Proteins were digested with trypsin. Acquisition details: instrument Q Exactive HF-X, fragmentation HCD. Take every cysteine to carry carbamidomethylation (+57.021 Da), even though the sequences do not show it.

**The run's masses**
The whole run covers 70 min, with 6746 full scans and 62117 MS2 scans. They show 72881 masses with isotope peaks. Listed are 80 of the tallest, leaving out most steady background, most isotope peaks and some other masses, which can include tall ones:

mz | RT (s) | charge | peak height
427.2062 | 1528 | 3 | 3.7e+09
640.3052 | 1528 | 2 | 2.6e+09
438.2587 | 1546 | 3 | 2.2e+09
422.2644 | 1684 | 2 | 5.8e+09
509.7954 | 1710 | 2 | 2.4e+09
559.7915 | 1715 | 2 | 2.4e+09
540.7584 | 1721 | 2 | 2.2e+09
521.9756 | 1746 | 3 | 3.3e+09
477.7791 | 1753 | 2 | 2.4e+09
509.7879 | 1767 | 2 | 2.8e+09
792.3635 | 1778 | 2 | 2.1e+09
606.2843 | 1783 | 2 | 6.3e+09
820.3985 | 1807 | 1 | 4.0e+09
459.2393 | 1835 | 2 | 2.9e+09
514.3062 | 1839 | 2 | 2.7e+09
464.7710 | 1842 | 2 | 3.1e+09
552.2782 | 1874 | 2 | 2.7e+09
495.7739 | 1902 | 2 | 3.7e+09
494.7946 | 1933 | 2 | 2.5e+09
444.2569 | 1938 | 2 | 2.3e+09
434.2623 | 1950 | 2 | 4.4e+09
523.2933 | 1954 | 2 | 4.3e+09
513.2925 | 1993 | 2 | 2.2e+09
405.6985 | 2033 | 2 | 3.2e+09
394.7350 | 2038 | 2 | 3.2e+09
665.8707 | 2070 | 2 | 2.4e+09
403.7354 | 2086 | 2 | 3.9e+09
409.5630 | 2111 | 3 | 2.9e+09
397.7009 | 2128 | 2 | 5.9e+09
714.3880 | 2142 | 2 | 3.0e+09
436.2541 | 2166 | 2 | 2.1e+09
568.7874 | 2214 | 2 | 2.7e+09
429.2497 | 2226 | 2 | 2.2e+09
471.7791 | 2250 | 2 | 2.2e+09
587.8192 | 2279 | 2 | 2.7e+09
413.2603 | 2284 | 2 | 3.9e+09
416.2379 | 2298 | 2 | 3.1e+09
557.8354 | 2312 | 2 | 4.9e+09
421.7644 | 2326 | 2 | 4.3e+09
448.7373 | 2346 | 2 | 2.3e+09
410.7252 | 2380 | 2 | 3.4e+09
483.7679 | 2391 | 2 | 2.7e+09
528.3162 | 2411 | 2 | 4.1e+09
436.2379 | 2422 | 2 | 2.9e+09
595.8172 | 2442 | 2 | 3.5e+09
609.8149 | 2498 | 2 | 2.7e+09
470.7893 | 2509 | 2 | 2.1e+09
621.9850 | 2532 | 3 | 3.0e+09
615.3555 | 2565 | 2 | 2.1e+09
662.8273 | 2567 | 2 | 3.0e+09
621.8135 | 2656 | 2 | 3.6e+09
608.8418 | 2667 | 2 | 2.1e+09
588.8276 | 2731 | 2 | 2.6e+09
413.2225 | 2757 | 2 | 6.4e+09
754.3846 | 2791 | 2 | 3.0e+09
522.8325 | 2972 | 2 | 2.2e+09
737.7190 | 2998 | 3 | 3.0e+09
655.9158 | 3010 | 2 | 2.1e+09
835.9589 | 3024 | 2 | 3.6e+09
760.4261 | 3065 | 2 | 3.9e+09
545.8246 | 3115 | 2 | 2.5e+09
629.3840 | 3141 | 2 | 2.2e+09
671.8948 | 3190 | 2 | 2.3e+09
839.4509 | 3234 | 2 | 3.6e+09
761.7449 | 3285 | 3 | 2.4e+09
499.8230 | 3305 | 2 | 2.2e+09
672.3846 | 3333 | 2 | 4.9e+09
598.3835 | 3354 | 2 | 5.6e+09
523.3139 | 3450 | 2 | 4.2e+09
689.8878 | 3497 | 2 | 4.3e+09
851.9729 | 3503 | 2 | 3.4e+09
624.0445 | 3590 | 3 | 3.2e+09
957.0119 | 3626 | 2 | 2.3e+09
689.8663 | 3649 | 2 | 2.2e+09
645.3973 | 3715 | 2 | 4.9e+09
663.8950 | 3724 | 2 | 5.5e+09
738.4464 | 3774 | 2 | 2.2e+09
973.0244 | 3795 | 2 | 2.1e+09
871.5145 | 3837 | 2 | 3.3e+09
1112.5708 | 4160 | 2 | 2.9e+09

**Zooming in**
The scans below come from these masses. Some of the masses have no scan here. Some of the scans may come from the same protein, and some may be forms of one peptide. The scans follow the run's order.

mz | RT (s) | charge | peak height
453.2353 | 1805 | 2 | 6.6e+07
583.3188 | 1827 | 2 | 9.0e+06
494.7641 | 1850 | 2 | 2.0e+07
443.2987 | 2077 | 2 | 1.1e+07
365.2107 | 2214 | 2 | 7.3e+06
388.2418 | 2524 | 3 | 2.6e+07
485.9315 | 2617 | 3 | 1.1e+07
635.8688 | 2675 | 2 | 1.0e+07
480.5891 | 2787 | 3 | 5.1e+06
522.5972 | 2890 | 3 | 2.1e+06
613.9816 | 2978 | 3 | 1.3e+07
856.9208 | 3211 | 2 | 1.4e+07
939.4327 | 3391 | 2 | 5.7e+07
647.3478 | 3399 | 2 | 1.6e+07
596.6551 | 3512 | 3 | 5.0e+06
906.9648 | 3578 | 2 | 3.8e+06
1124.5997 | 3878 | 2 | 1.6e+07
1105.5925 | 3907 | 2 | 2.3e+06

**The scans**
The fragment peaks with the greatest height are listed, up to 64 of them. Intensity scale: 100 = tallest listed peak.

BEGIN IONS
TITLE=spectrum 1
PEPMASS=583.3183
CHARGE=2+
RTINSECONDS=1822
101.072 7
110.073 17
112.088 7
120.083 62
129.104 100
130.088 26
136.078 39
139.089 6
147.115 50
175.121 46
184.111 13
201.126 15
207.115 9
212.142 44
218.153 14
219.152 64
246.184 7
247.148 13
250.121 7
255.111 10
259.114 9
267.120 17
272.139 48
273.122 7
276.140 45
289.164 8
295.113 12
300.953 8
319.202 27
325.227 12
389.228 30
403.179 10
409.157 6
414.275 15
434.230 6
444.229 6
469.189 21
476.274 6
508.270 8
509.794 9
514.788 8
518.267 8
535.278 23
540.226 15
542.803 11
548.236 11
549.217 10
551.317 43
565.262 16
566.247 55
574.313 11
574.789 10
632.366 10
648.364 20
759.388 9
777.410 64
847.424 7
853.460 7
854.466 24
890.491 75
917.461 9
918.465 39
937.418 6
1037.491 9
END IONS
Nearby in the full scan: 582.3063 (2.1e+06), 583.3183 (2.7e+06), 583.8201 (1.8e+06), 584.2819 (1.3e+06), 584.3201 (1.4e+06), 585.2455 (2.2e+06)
Best match: M[+15.9949]KIEITDTAK
Match probability: 99%
Explained peaks:
- y1-H2O, 129.104
- y1-NH3, 130.088
- y1, 147.115
- y2-NH3, 201.126
- b2-CH4SO, 212.142
- y2, 218.153
- b2-NH3, 259.114
- b2, 276.140
- y3, 319.202
- b3-CH4SO, 325.227
- b3, 389.228
- y4, 434.230
- y9++, 509.794
- b4, 518.267
- y5, 535.278
- precursor-CH4SO++, 551.317
- precursor-H2O++, 574.313
- y6, 648.364
- y7-H2O, 759.388
- y7, 777.410
- b7, 847.424
- y8, 890.491

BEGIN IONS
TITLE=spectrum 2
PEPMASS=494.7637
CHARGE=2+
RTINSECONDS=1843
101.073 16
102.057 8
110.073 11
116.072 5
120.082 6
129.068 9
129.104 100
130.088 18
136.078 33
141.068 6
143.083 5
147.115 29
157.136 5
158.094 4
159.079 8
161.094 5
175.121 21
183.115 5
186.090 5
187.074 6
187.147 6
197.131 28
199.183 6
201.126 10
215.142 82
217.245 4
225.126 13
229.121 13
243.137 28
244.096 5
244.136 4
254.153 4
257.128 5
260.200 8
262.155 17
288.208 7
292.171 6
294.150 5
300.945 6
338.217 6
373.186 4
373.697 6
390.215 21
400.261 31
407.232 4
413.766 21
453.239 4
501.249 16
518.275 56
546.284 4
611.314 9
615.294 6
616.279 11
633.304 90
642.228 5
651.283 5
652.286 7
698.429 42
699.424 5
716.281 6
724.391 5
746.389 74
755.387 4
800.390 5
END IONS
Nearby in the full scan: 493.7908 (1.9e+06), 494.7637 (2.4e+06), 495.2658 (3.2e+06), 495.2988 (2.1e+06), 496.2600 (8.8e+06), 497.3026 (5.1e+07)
Best match: ELLDQQSR
Match probability: 99%
Explained peaks:
- immonium Q, 101.073
- a1, 102.057
- y1-NH3, 158.094
- y1, 175.121
- internal-LD-CO, 201.126
- a2, 215.142
- b2-H2O, 225.126
- internal-LD, 229.121
- b2, 243.137
- internal-DQ, 244.096
- internal-QQ, 257.128
- y2, 262.155
- y3-NH3, 373.186
- y6++, 373.697
- y3, 390.215
- b4-H2O, 453.239
- y4-NH3, 501.249
- y4, 518.275
- y5-H2O, 615.294
- y5-NH3, 616.279
- y5, 633.304
- y6, 746.389

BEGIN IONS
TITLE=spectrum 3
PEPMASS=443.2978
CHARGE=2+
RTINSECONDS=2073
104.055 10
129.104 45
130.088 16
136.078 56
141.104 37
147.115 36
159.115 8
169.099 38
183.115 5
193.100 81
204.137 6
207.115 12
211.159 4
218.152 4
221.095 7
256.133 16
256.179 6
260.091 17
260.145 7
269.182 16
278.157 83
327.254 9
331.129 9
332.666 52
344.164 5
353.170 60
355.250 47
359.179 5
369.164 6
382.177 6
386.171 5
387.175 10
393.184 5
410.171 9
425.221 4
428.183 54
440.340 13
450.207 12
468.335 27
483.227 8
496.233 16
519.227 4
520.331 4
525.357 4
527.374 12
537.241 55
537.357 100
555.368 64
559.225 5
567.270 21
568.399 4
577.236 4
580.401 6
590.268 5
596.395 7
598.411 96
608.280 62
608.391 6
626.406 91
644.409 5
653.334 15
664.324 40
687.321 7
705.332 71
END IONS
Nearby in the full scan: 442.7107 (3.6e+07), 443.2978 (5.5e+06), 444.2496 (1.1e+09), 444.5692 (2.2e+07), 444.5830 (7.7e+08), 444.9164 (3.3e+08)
Best match: KIVIIDGK
Match probability: 90%
Explained peaks:
- y1-NH3, 130.088
- y1, 147.115
- y2, 204.137
- y6, 644.409

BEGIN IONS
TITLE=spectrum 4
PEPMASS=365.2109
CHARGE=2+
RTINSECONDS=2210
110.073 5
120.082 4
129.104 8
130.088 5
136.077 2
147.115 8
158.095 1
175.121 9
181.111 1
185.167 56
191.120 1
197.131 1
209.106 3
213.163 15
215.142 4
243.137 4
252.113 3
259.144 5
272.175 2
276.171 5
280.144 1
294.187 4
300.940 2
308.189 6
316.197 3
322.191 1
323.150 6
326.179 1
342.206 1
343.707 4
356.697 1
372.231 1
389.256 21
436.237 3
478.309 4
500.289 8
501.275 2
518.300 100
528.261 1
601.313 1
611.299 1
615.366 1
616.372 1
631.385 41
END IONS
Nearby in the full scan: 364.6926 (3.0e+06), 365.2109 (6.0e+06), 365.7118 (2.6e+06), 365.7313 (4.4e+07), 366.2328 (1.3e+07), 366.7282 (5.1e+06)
Best match: unknown

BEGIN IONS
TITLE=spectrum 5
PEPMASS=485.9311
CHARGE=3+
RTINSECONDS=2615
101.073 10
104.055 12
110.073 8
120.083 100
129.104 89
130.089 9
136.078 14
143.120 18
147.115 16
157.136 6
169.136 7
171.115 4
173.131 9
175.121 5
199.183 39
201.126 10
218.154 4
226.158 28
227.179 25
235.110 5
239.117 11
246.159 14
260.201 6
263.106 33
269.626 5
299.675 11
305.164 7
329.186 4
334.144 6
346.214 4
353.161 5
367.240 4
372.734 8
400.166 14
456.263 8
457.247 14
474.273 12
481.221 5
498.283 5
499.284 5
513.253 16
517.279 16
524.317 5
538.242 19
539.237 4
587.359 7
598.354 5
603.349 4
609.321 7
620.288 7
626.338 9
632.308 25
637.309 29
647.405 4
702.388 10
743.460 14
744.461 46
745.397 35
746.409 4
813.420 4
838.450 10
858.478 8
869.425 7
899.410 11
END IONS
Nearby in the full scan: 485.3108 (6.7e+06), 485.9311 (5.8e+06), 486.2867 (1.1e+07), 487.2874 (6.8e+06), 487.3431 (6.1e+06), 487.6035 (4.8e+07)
Best match: FDHLIQDIQQAK
Match probability: 99%
Explained peaks:
- immonium Q, 101.073
- immonium H, 110.073
- immonium F, 120.083
- y1-H2O, 129.104
- y1-NH3, 130.089
- y1, 147.115
- y2-NH3, 201.126
- y2, 218.154
- a2, 235.110
- b2, 263.106
- y3-NH3, 329.186
- y3, 346.214
- b3, 400.166
- y4-H2O, 456.263
- y4-NH3, 457.247
- y4, 474.273
- b4, 513.253
- y5, 587.359
- b5, 626.338
- y6, 702.388
- y7-NH3, 813.420
- b7, 869.425

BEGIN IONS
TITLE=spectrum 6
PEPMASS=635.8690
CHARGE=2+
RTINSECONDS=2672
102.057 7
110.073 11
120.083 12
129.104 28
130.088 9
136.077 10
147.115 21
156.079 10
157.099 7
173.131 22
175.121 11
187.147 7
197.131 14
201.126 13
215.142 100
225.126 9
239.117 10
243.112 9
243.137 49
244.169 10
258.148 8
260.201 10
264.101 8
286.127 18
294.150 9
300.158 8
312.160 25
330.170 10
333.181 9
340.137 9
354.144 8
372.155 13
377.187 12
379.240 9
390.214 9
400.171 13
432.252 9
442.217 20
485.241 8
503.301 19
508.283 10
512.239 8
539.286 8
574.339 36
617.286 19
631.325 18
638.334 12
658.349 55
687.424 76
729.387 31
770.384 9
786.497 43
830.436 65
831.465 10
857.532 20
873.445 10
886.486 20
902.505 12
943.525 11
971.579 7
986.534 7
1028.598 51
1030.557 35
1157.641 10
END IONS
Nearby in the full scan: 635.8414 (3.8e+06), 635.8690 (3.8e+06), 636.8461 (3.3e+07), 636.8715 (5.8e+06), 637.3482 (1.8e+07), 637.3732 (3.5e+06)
Best match: IEGNAVLALQSR
Match probability: 99%
Explained peaks:
- immonium E, 102.057
- y1, 175.121
- a2, 215.142
- b2-H2O, 225.126
- internal-GNA, 243.112
- b2, 243.137
- b3, 300.158
- internal-EGNA, 372.155
- y3, 390.214
- b5, 485.241
- y4, 503.301
- y5, 574.339
- y6, 687.424
- y7, 786.497
- y8, 857.532
- y9, 971.579
- y10, 1028.598
- y11, 1157.641

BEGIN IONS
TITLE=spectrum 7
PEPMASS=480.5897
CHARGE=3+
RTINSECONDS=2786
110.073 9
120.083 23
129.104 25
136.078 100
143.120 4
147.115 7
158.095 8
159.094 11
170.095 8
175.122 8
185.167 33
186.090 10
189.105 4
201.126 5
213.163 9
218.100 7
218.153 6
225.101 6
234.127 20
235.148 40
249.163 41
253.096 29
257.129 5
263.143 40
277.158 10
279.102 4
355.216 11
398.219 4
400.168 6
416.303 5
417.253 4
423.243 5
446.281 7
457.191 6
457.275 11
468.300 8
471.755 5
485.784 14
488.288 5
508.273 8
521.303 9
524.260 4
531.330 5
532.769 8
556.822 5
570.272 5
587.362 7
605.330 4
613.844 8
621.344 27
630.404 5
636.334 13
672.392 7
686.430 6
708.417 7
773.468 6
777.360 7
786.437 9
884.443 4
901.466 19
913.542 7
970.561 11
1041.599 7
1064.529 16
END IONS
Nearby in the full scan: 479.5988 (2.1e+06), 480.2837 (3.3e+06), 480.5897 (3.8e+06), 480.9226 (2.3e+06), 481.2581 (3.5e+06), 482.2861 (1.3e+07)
Best match: VYIYDNGFLHAK
Match probability: 99%
Explained peaks:
- immonium H, 110.073
- immonium F, 120.083
- y1-H2O, 129.104
- immonium Y, 136.078
- y1, 147.115
- y2-NH3, 201.126
- y2, 218.153
- a2, 235.148
- internal-YI-CO, 249.163
- b2, 263.143
- internal-YI, 277.158
- internal-YD, 279.102
- y3, 355.216
- y4, 468.300
- y9-NH3++, 524.260
- y9++, 532.769
- y6, 672.392
- y7, 786.437
- y8-NH3, 884.443
- y8, 901.466
- y9, 1064.529

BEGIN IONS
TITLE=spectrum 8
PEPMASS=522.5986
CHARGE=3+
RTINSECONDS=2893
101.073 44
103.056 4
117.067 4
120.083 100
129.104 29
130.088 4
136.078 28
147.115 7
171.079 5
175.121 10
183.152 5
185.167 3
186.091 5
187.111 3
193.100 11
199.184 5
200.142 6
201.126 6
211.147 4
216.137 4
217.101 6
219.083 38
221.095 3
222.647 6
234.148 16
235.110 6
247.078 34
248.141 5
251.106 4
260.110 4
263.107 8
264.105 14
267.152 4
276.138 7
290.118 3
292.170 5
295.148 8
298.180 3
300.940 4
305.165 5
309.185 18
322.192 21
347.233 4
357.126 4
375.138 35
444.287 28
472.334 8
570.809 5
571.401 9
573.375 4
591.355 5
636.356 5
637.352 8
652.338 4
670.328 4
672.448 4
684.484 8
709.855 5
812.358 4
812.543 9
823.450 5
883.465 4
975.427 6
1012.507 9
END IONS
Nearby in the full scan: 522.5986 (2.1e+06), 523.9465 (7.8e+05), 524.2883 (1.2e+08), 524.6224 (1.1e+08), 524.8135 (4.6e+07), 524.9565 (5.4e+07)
Best match: FDYKEEYFPLSK
Match probability: 99%
Explained peaks:
- immonium F, 120.083
- y1-H2O, 129.104
- y1-NH3, 130.088
- immonium Y, 136.078
- y1, 147.115
- y2-H2O, 216.137
- y4++, 222.647
- y2, 234.148
- a2, 235.110
- b2, 263.107
- internal-PLS, 298.180
- y3, 347.233
- y4, 444.287
- y9++, 570.809
- y5, 591.355
- y10++, 652.338
- y11++, 709.855
- b6, 812.358
- y7, 883.465
- b7, 975.427
- y8, 1012.507

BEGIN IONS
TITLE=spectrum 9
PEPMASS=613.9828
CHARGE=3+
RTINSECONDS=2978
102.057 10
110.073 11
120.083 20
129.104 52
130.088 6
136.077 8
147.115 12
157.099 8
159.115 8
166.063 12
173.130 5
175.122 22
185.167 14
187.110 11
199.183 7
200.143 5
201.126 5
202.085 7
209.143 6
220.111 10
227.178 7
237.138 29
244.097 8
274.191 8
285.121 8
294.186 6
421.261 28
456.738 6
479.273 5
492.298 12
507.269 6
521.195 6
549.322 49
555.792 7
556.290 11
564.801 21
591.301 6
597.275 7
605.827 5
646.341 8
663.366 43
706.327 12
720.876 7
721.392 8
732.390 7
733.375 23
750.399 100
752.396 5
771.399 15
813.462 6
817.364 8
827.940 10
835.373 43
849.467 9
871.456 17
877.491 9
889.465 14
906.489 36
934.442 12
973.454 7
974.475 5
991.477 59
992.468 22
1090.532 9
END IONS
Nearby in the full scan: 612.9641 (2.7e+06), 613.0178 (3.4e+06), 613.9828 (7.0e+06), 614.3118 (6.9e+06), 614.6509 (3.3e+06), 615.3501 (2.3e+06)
Best match: KWFEDEVGVSNGAFVR
Match probability: 99%
Explained peaks:
- immonium E, 102.057
- immonium F, 120.083
- internal-VG-CO, 129.104
- internal-VG, 157.099
- internal-VS-CO, 159.115
- y1, 175.122
- internal-VS, 187.110
- internal-SN, 202.085
- y2, 274.191
- y3, 421.261
- y4, 492.298
- internal-FEDE, 521.195
- y5, 549.322
- b4, 591.301
- y6-NH3, 646.341
- y6, 663.366
- b5, 706.327
- y7-H2O, 732.390
- y7-NH3, 733.375
- y7, 750.399
- b6-H2O, 817.364
- b6, 835.373
- y8, 849.467
- y9-NH3, 889.465
- y9, 906.489
- b7, 934.442
- b8-H2O, 973.454
- b9, 1090.532

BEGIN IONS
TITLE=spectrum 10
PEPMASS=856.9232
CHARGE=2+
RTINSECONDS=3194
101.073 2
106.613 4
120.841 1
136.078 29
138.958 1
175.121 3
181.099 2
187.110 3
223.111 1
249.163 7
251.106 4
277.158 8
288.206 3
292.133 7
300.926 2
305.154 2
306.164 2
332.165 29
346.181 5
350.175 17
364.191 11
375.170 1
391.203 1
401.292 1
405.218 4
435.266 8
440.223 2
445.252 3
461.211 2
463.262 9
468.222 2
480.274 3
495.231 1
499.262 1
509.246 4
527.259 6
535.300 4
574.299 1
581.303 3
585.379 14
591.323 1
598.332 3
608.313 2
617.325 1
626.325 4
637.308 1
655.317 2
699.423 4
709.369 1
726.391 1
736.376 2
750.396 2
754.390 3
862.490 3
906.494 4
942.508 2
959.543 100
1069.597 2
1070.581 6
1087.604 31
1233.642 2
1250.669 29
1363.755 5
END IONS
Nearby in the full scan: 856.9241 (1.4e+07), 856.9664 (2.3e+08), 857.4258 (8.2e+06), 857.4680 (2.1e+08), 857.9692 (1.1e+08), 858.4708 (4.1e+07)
Best match: WFEDEVGVSNGAFVR with an M+1 precursor
Match probability: 35%
Competing matches: anything else, probability 65%
Explained peaks:
- y1, 175.121
- a2, 306.164
- y7, 750.396
- y9, 906.494

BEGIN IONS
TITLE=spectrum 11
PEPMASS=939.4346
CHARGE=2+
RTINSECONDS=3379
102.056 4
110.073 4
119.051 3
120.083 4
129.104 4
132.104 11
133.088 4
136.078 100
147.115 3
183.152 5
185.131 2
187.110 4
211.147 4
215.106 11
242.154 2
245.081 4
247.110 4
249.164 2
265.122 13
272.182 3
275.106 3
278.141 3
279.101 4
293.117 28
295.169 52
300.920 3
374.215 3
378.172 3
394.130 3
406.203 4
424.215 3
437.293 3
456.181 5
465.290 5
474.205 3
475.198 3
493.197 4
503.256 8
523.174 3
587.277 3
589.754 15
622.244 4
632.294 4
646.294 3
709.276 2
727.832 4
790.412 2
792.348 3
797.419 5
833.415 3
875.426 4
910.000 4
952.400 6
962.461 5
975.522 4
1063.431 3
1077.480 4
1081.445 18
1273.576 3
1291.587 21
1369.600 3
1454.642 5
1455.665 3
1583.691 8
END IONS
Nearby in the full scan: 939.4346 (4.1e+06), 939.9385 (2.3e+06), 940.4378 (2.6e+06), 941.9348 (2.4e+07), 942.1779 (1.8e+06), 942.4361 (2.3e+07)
Best match: VDYDESKDEPIYEYL
Match probability: 99%
Explained peaks:
- immonium E, 102.056
- y1, 132.104
- immonium Y, 136.078
- internal-PI-CO, 183.152
- a2, 187.110
- internal-PI, 211.147
- b2, 215.106
- internal-DE, 245.081
- internal-YE-CO, 265.122
- internal-YE-H2O, 275.106
- internal-DY, 279.101
- internal-YE, 293.117
- y2, 295.169
- internal-PIY, 374.215
- b3, 378.172
- internal-DYD, 394.130
- y3-H2O, 406.203
- y3, 424.215
- internal-YEY, 456.181
- b4, 493.197
- internal-EPIY, 503.256
- internal-DYDE, 523.174
- y4, 587.277
- b10++, 589.754
- b5, 622.244
- b11++, 646.294
- b6, 709.276
- b12++, 727.832
- b13++, 792.348
- y6, 797.419
- b8, 952.400
- b9-H2O, 1063.431
- b9, 1081.445
- b11-H2O, 1273.576
- b11, 1291.587
- b12, 1454.642
- b13, 1583.691

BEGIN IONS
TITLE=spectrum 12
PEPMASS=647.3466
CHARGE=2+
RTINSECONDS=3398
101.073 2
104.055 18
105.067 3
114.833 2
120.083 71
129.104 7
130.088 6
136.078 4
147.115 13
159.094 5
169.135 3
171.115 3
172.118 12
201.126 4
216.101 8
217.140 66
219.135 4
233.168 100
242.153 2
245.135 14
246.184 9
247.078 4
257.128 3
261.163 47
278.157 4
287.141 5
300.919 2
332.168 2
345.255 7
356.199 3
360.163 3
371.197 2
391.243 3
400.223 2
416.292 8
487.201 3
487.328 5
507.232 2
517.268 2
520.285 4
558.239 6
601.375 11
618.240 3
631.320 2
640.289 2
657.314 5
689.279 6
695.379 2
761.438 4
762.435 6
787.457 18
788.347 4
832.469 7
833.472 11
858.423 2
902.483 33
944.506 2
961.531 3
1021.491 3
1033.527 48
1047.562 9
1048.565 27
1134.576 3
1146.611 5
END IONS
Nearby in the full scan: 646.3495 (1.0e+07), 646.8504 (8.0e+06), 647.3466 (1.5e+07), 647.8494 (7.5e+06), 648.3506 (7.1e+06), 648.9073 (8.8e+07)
Best match: FLMDWNAAVVK
Match probability: 99%
Explained peaks:
- immonium M, 104.055
- immonium F, 120.083
- y1-H2O, 129.104
- y1-NH3, 130.088
- y1, 147.115
- immonium W, 159.094
- internal-LM-CO, 217.140
- a2, 233.168
- internal-AAV, 242.153
- internal-LM, 245.135
- y2, 246.184
- internal-MD, 247.078
- internal-NAA, 257.128
- b2, 261.163
- y3, 345.255
- internal-NAAV, 356.199
- internal-LMD, 360.163
- y4, 416.292
- internal-DWNA, 487.201
- y5, 487.328
- b4, 507.232
- y9++, 517.268
- y6, 601.375
- y7, 787.457
- y8, 902.483
- y9, 1033.527
- y10, 1146.611
Another precursor seems to contribute: LGEGPQIIIYDASMVAHK [z=3] - b2 171.115, b7 695.379, y8 858.423, y9 1021.491, y10 1134.576

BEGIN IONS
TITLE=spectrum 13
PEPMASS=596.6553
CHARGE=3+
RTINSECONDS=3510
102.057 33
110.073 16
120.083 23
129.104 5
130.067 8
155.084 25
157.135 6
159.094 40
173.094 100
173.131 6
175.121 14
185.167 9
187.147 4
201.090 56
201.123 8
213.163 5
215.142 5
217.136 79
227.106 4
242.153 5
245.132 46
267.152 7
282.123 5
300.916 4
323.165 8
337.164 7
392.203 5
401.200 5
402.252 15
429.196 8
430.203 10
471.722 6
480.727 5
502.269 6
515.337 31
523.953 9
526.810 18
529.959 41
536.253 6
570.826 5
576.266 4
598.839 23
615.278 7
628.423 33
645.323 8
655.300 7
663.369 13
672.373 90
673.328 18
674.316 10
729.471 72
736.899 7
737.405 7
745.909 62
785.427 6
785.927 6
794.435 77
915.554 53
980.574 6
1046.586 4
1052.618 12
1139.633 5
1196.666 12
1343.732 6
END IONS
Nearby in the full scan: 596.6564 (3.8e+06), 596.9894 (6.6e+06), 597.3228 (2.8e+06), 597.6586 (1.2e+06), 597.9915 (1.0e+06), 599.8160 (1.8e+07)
Best match: AEPFFGSHWTIINLR
Match probability: 99%
Explained peaks:
- immonium E, 102.057
- immonium H, 110.073
- immonium F, 120.083
- immonium W, 159.094
- a2, 173.094
- y1, 175.121
- internal-TI-CO, 187.147
- b2, 201.090
- internal-TI, 215.142
- internal-PF-CO, 217.136
- internal-EP, 227.106
- internal-PF, 245.132
- internal-GSH, 282.123
- internal-PFF, 392.203
- y3, 402.252
- internal-FGSH, 429.196
- y4, 515.337
- y8++, 526.810
- y13+++, 529.959
- y10++, 598.839
- y5, 628.423
- y11-H2O++, 663.369
- y11++, 672.373
- y6, 729.471
- y12-H2O++, 736.899
- y12-H2O++ 13C, 737.405
- y12++, 745.909
- y13-H2O++, 785.427
- y13-NH3++, 785.927
- y13++, 794.435
- y7, 915.554
- y8, 1052.618
- y10, 1196.666
- y11, 1343.732

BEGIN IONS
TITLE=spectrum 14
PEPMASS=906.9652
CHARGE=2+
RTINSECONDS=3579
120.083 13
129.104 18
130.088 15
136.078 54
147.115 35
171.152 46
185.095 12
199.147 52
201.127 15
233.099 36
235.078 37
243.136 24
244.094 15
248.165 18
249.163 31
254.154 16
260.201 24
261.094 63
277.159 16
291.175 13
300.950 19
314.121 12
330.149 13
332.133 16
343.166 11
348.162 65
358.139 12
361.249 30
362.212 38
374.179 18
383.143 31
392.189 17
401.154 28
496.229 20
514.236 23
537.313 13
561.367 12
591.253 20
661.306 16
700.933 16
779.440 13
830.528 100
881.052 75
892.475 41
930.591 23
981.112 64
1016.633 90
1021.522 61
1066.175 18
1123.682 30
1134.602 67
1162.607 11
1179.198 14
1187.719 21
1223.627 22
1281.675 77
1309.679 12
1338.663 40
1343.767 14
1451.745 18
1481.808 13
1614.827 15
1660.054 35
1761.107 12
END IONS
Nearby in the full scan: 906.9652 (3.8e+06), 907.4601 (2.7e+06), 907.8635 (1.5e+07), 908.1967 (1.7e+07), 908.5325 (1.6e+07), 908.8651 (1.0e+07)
Best match: EMASLFLESDESILTK
Match probability: 99%
Explained peaks:
- immonium F, 120.083
- y1-H2O, 129.104
- y1-NH3, 130.088
- y1, 147.115
- a2, 233.099
- y2, 248.165
- b2, 261.094
- b3-H2O, 314.121
- b3, 332.133
- y3, 361.249
- b4-H2O, 401.154
- b5-H2O, 514.236
- y5, 561.367
- b6-H2O, 661.306
- y8, 892.475
- y9, 1021.522
- y10, 1134.602
- y11, 1281.675
- y13, 1481.808

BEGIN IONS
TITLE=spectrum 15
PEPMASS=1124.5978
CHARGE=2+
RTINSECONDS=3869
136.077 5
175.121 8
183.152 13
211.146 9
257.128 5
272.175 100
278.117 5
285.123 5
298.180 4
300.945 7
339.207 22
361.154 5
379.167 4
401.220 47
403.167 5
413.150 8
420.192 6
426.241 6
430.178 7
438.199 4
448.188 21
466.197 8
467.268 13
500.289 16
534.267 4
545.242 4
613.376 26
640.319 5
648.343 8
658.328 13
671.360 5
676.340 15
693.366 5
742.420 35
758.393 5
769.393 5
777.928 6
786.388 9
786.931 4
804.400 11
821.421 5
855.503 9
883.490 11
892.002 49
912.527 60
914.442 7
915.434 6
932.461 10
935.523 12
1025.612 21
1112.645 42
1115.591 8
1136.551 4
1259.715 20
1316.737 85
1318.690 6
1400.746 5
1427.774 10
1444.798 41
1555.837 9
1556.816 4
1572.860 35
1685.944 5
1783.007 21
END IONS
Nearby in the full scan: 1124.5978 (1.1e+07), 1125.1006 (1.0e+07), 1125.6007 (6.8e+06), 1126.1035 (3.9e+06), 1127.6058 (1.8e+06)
Best match: YGGTSPIQQGFSLGIELVEPR
Match probability: 99%
Explained peaks:
- immonium Y, 136.077
- y1, 175.121
- internal-PI-CO, 183.152
- internal-PI, 211.146
- internal-QQ, 257.128
- y2, 272.175
- b3, 278.117
- internal-SPI, 298.180
- internal-PIQ, 339.207
- b4-H2O, 361.154
- b4, 379.167
- y3, 401.220
- internal-QGFS, 420.192
- internal-SPIQ, 426.241
- b5-H2O, 448.188
- b5, 466.197
- internal-PIQQ, 467.268
- y4, 500.289
- b6-H2O, 545.242
- y5, 613.376
- a7, 648.343
- b7-H2O, 658.328
- internal-PIQQGF, 671.360
- b7, 676.340
- y6, 742.420
- y14-H2O++, 777.928
- b8-H2O, 786.388
- y14++, 786.931
- b8, 804.400
- y7, 855.503
- y16-NH3++, 883.490
- y16++, 892.002
- y8, 912.527
- b9-H2O, 914.442
- b9-NH3, 915.434
- b9, 932.461
- y17++, 935.523
- y9, 1025.612
- y10, 1112.645
- precursor-H2O++, 1115.591
- b11, 1136.551
- y11, 1259.715
- y12, 1316.737
- y13-NH3, 1427.774
- y13, 1444.798
- y14-NH3, 1555.837
- y14, 1572.860
- y15, 1685.944
- y16, 1783.007

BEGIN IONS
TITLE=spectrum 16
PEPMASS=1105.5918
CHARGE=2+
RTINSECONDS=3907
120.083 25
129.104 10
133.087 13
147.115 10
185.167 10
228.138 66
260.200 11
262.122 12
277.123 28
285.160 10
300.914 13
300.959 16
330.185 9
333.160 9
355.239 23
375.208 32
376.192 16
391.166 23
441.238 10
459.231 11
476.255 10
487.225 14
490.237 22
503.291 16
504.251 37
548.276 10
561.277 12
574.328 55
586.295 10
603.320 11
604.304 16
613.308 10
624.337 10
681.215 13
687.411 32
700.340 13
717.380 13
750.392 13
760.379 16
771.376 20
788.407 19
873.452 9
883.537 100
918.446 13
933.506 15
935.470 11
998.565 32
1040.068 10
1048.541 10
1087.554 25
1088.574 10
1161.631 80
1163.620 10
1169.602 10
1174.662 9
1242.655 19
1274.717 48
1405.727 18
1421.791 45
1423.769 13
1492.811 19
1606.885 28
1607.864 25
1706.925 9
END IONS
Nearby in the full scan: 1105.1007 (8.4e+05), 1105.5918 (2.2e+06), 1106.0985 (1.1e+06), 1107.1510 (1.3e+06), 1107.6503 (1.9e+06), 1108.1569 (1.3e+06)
Best match: LNFEVNAFIYDPVIAQDLK with an M+1 precursor
Match probability: 98%
Explained peaks:
- immonium F, 120.083
- y1-H2O, 129.104
- y1, 147.115
- b2, 228.138
- y2, 260.200
- internal-NF, 262.122
- internal-FE, 277.123
- internal-VNA, 285.160
- internal-NAF, 333.160
- b3, 375.208
- internal-FEV, 376.192
- internal-NFE, 391.166
- a4, 476.255
- b4-NH3, 487.225
- internal-NFEV, 490.237
- y4, 503.291
- b4, 504.251
- y5, 574.328
- b5-NH3, 586.295
- b5, 603.320
- y6, 687.411
- b6-NH3, 700.340
- b7-NH3, 771.376
- b7, 788.407
- y8, 883.537
- b8-NH3, 918.446
- b8, 935.470
- y9, 998.565
- y10, 1161.631
- y11, 1274.717
- y12, 1421.791
- y13, 1492.811
- y14, 1606.885
- b15, 1706.925

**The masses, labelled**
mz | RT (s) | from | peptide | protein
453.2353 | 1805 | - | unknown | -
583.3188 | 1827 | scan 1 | M[+15.9949]KIEITDTAK | HesB/YadR/YfhF family protein (A0A2R8A0Y4)
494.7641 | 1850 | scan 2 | ELLDQQSR | cls
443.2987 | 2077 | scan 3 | KIVIIDGK | cls
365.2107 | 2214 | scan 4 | unknown | -
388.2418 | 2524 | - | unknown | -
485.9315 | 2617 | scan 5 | FDHLIQDIQQAK | a variant or close relative of cls
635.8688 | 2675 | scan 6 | IEGNAVLALQSR | cls
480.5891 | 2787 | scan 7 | VYIYDNGFLHAK | cls
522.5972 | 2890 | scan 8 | FDYKEEYFPLSK | cls
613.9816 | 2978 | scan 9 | KWFEDEVGVSNGAFVR | HesB/YadR/YfhF family protein (A0A2R8A0Y4)
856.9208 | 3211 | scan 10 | WFEDEVGVSNGAFVR with an M+1 precursor (only a guess) | HesB/YadR/YfhF family protein (A0A2R8A0Y4), if the peptide is right
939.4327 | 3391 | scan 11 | VDYDESKDEPIYEYL | HesB/YadR/YfhF family protein (A0A2R8A0Y4)
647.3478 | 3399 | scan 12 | FLMDWNAAVVK | cls
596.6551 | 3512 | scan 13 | AEPFFGSHWTIINLR | cls
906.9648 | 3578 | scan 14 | EMASLFLESDESILTK | cls
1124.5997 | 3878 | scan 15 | YGGTSPIQQGFSLGIELVEPR | HesB/YadR/YfhF family protein (A0A2R8A0Y4)
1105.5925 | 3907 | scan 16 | LNFEVNAFIYDPVIAQDLK with an M+1 precursor | cls

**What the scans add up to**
- Scans 1, 9, 11 and 15: 4 peptides of HesB/YadR/YfhF family protein (CKN69_11325, A0A2R8A0Y4). These scans cover residues 1-26, 31-51 and 81-95 of its 95 residues. Scan 10 may belong here too.
- Scans 2, 3, 5, 6, 7, 8, 12, 13, 14 and 16: 10 peptides of Cardiolipin synthase (cls, A0AAW8R9I4) or of its close relatives.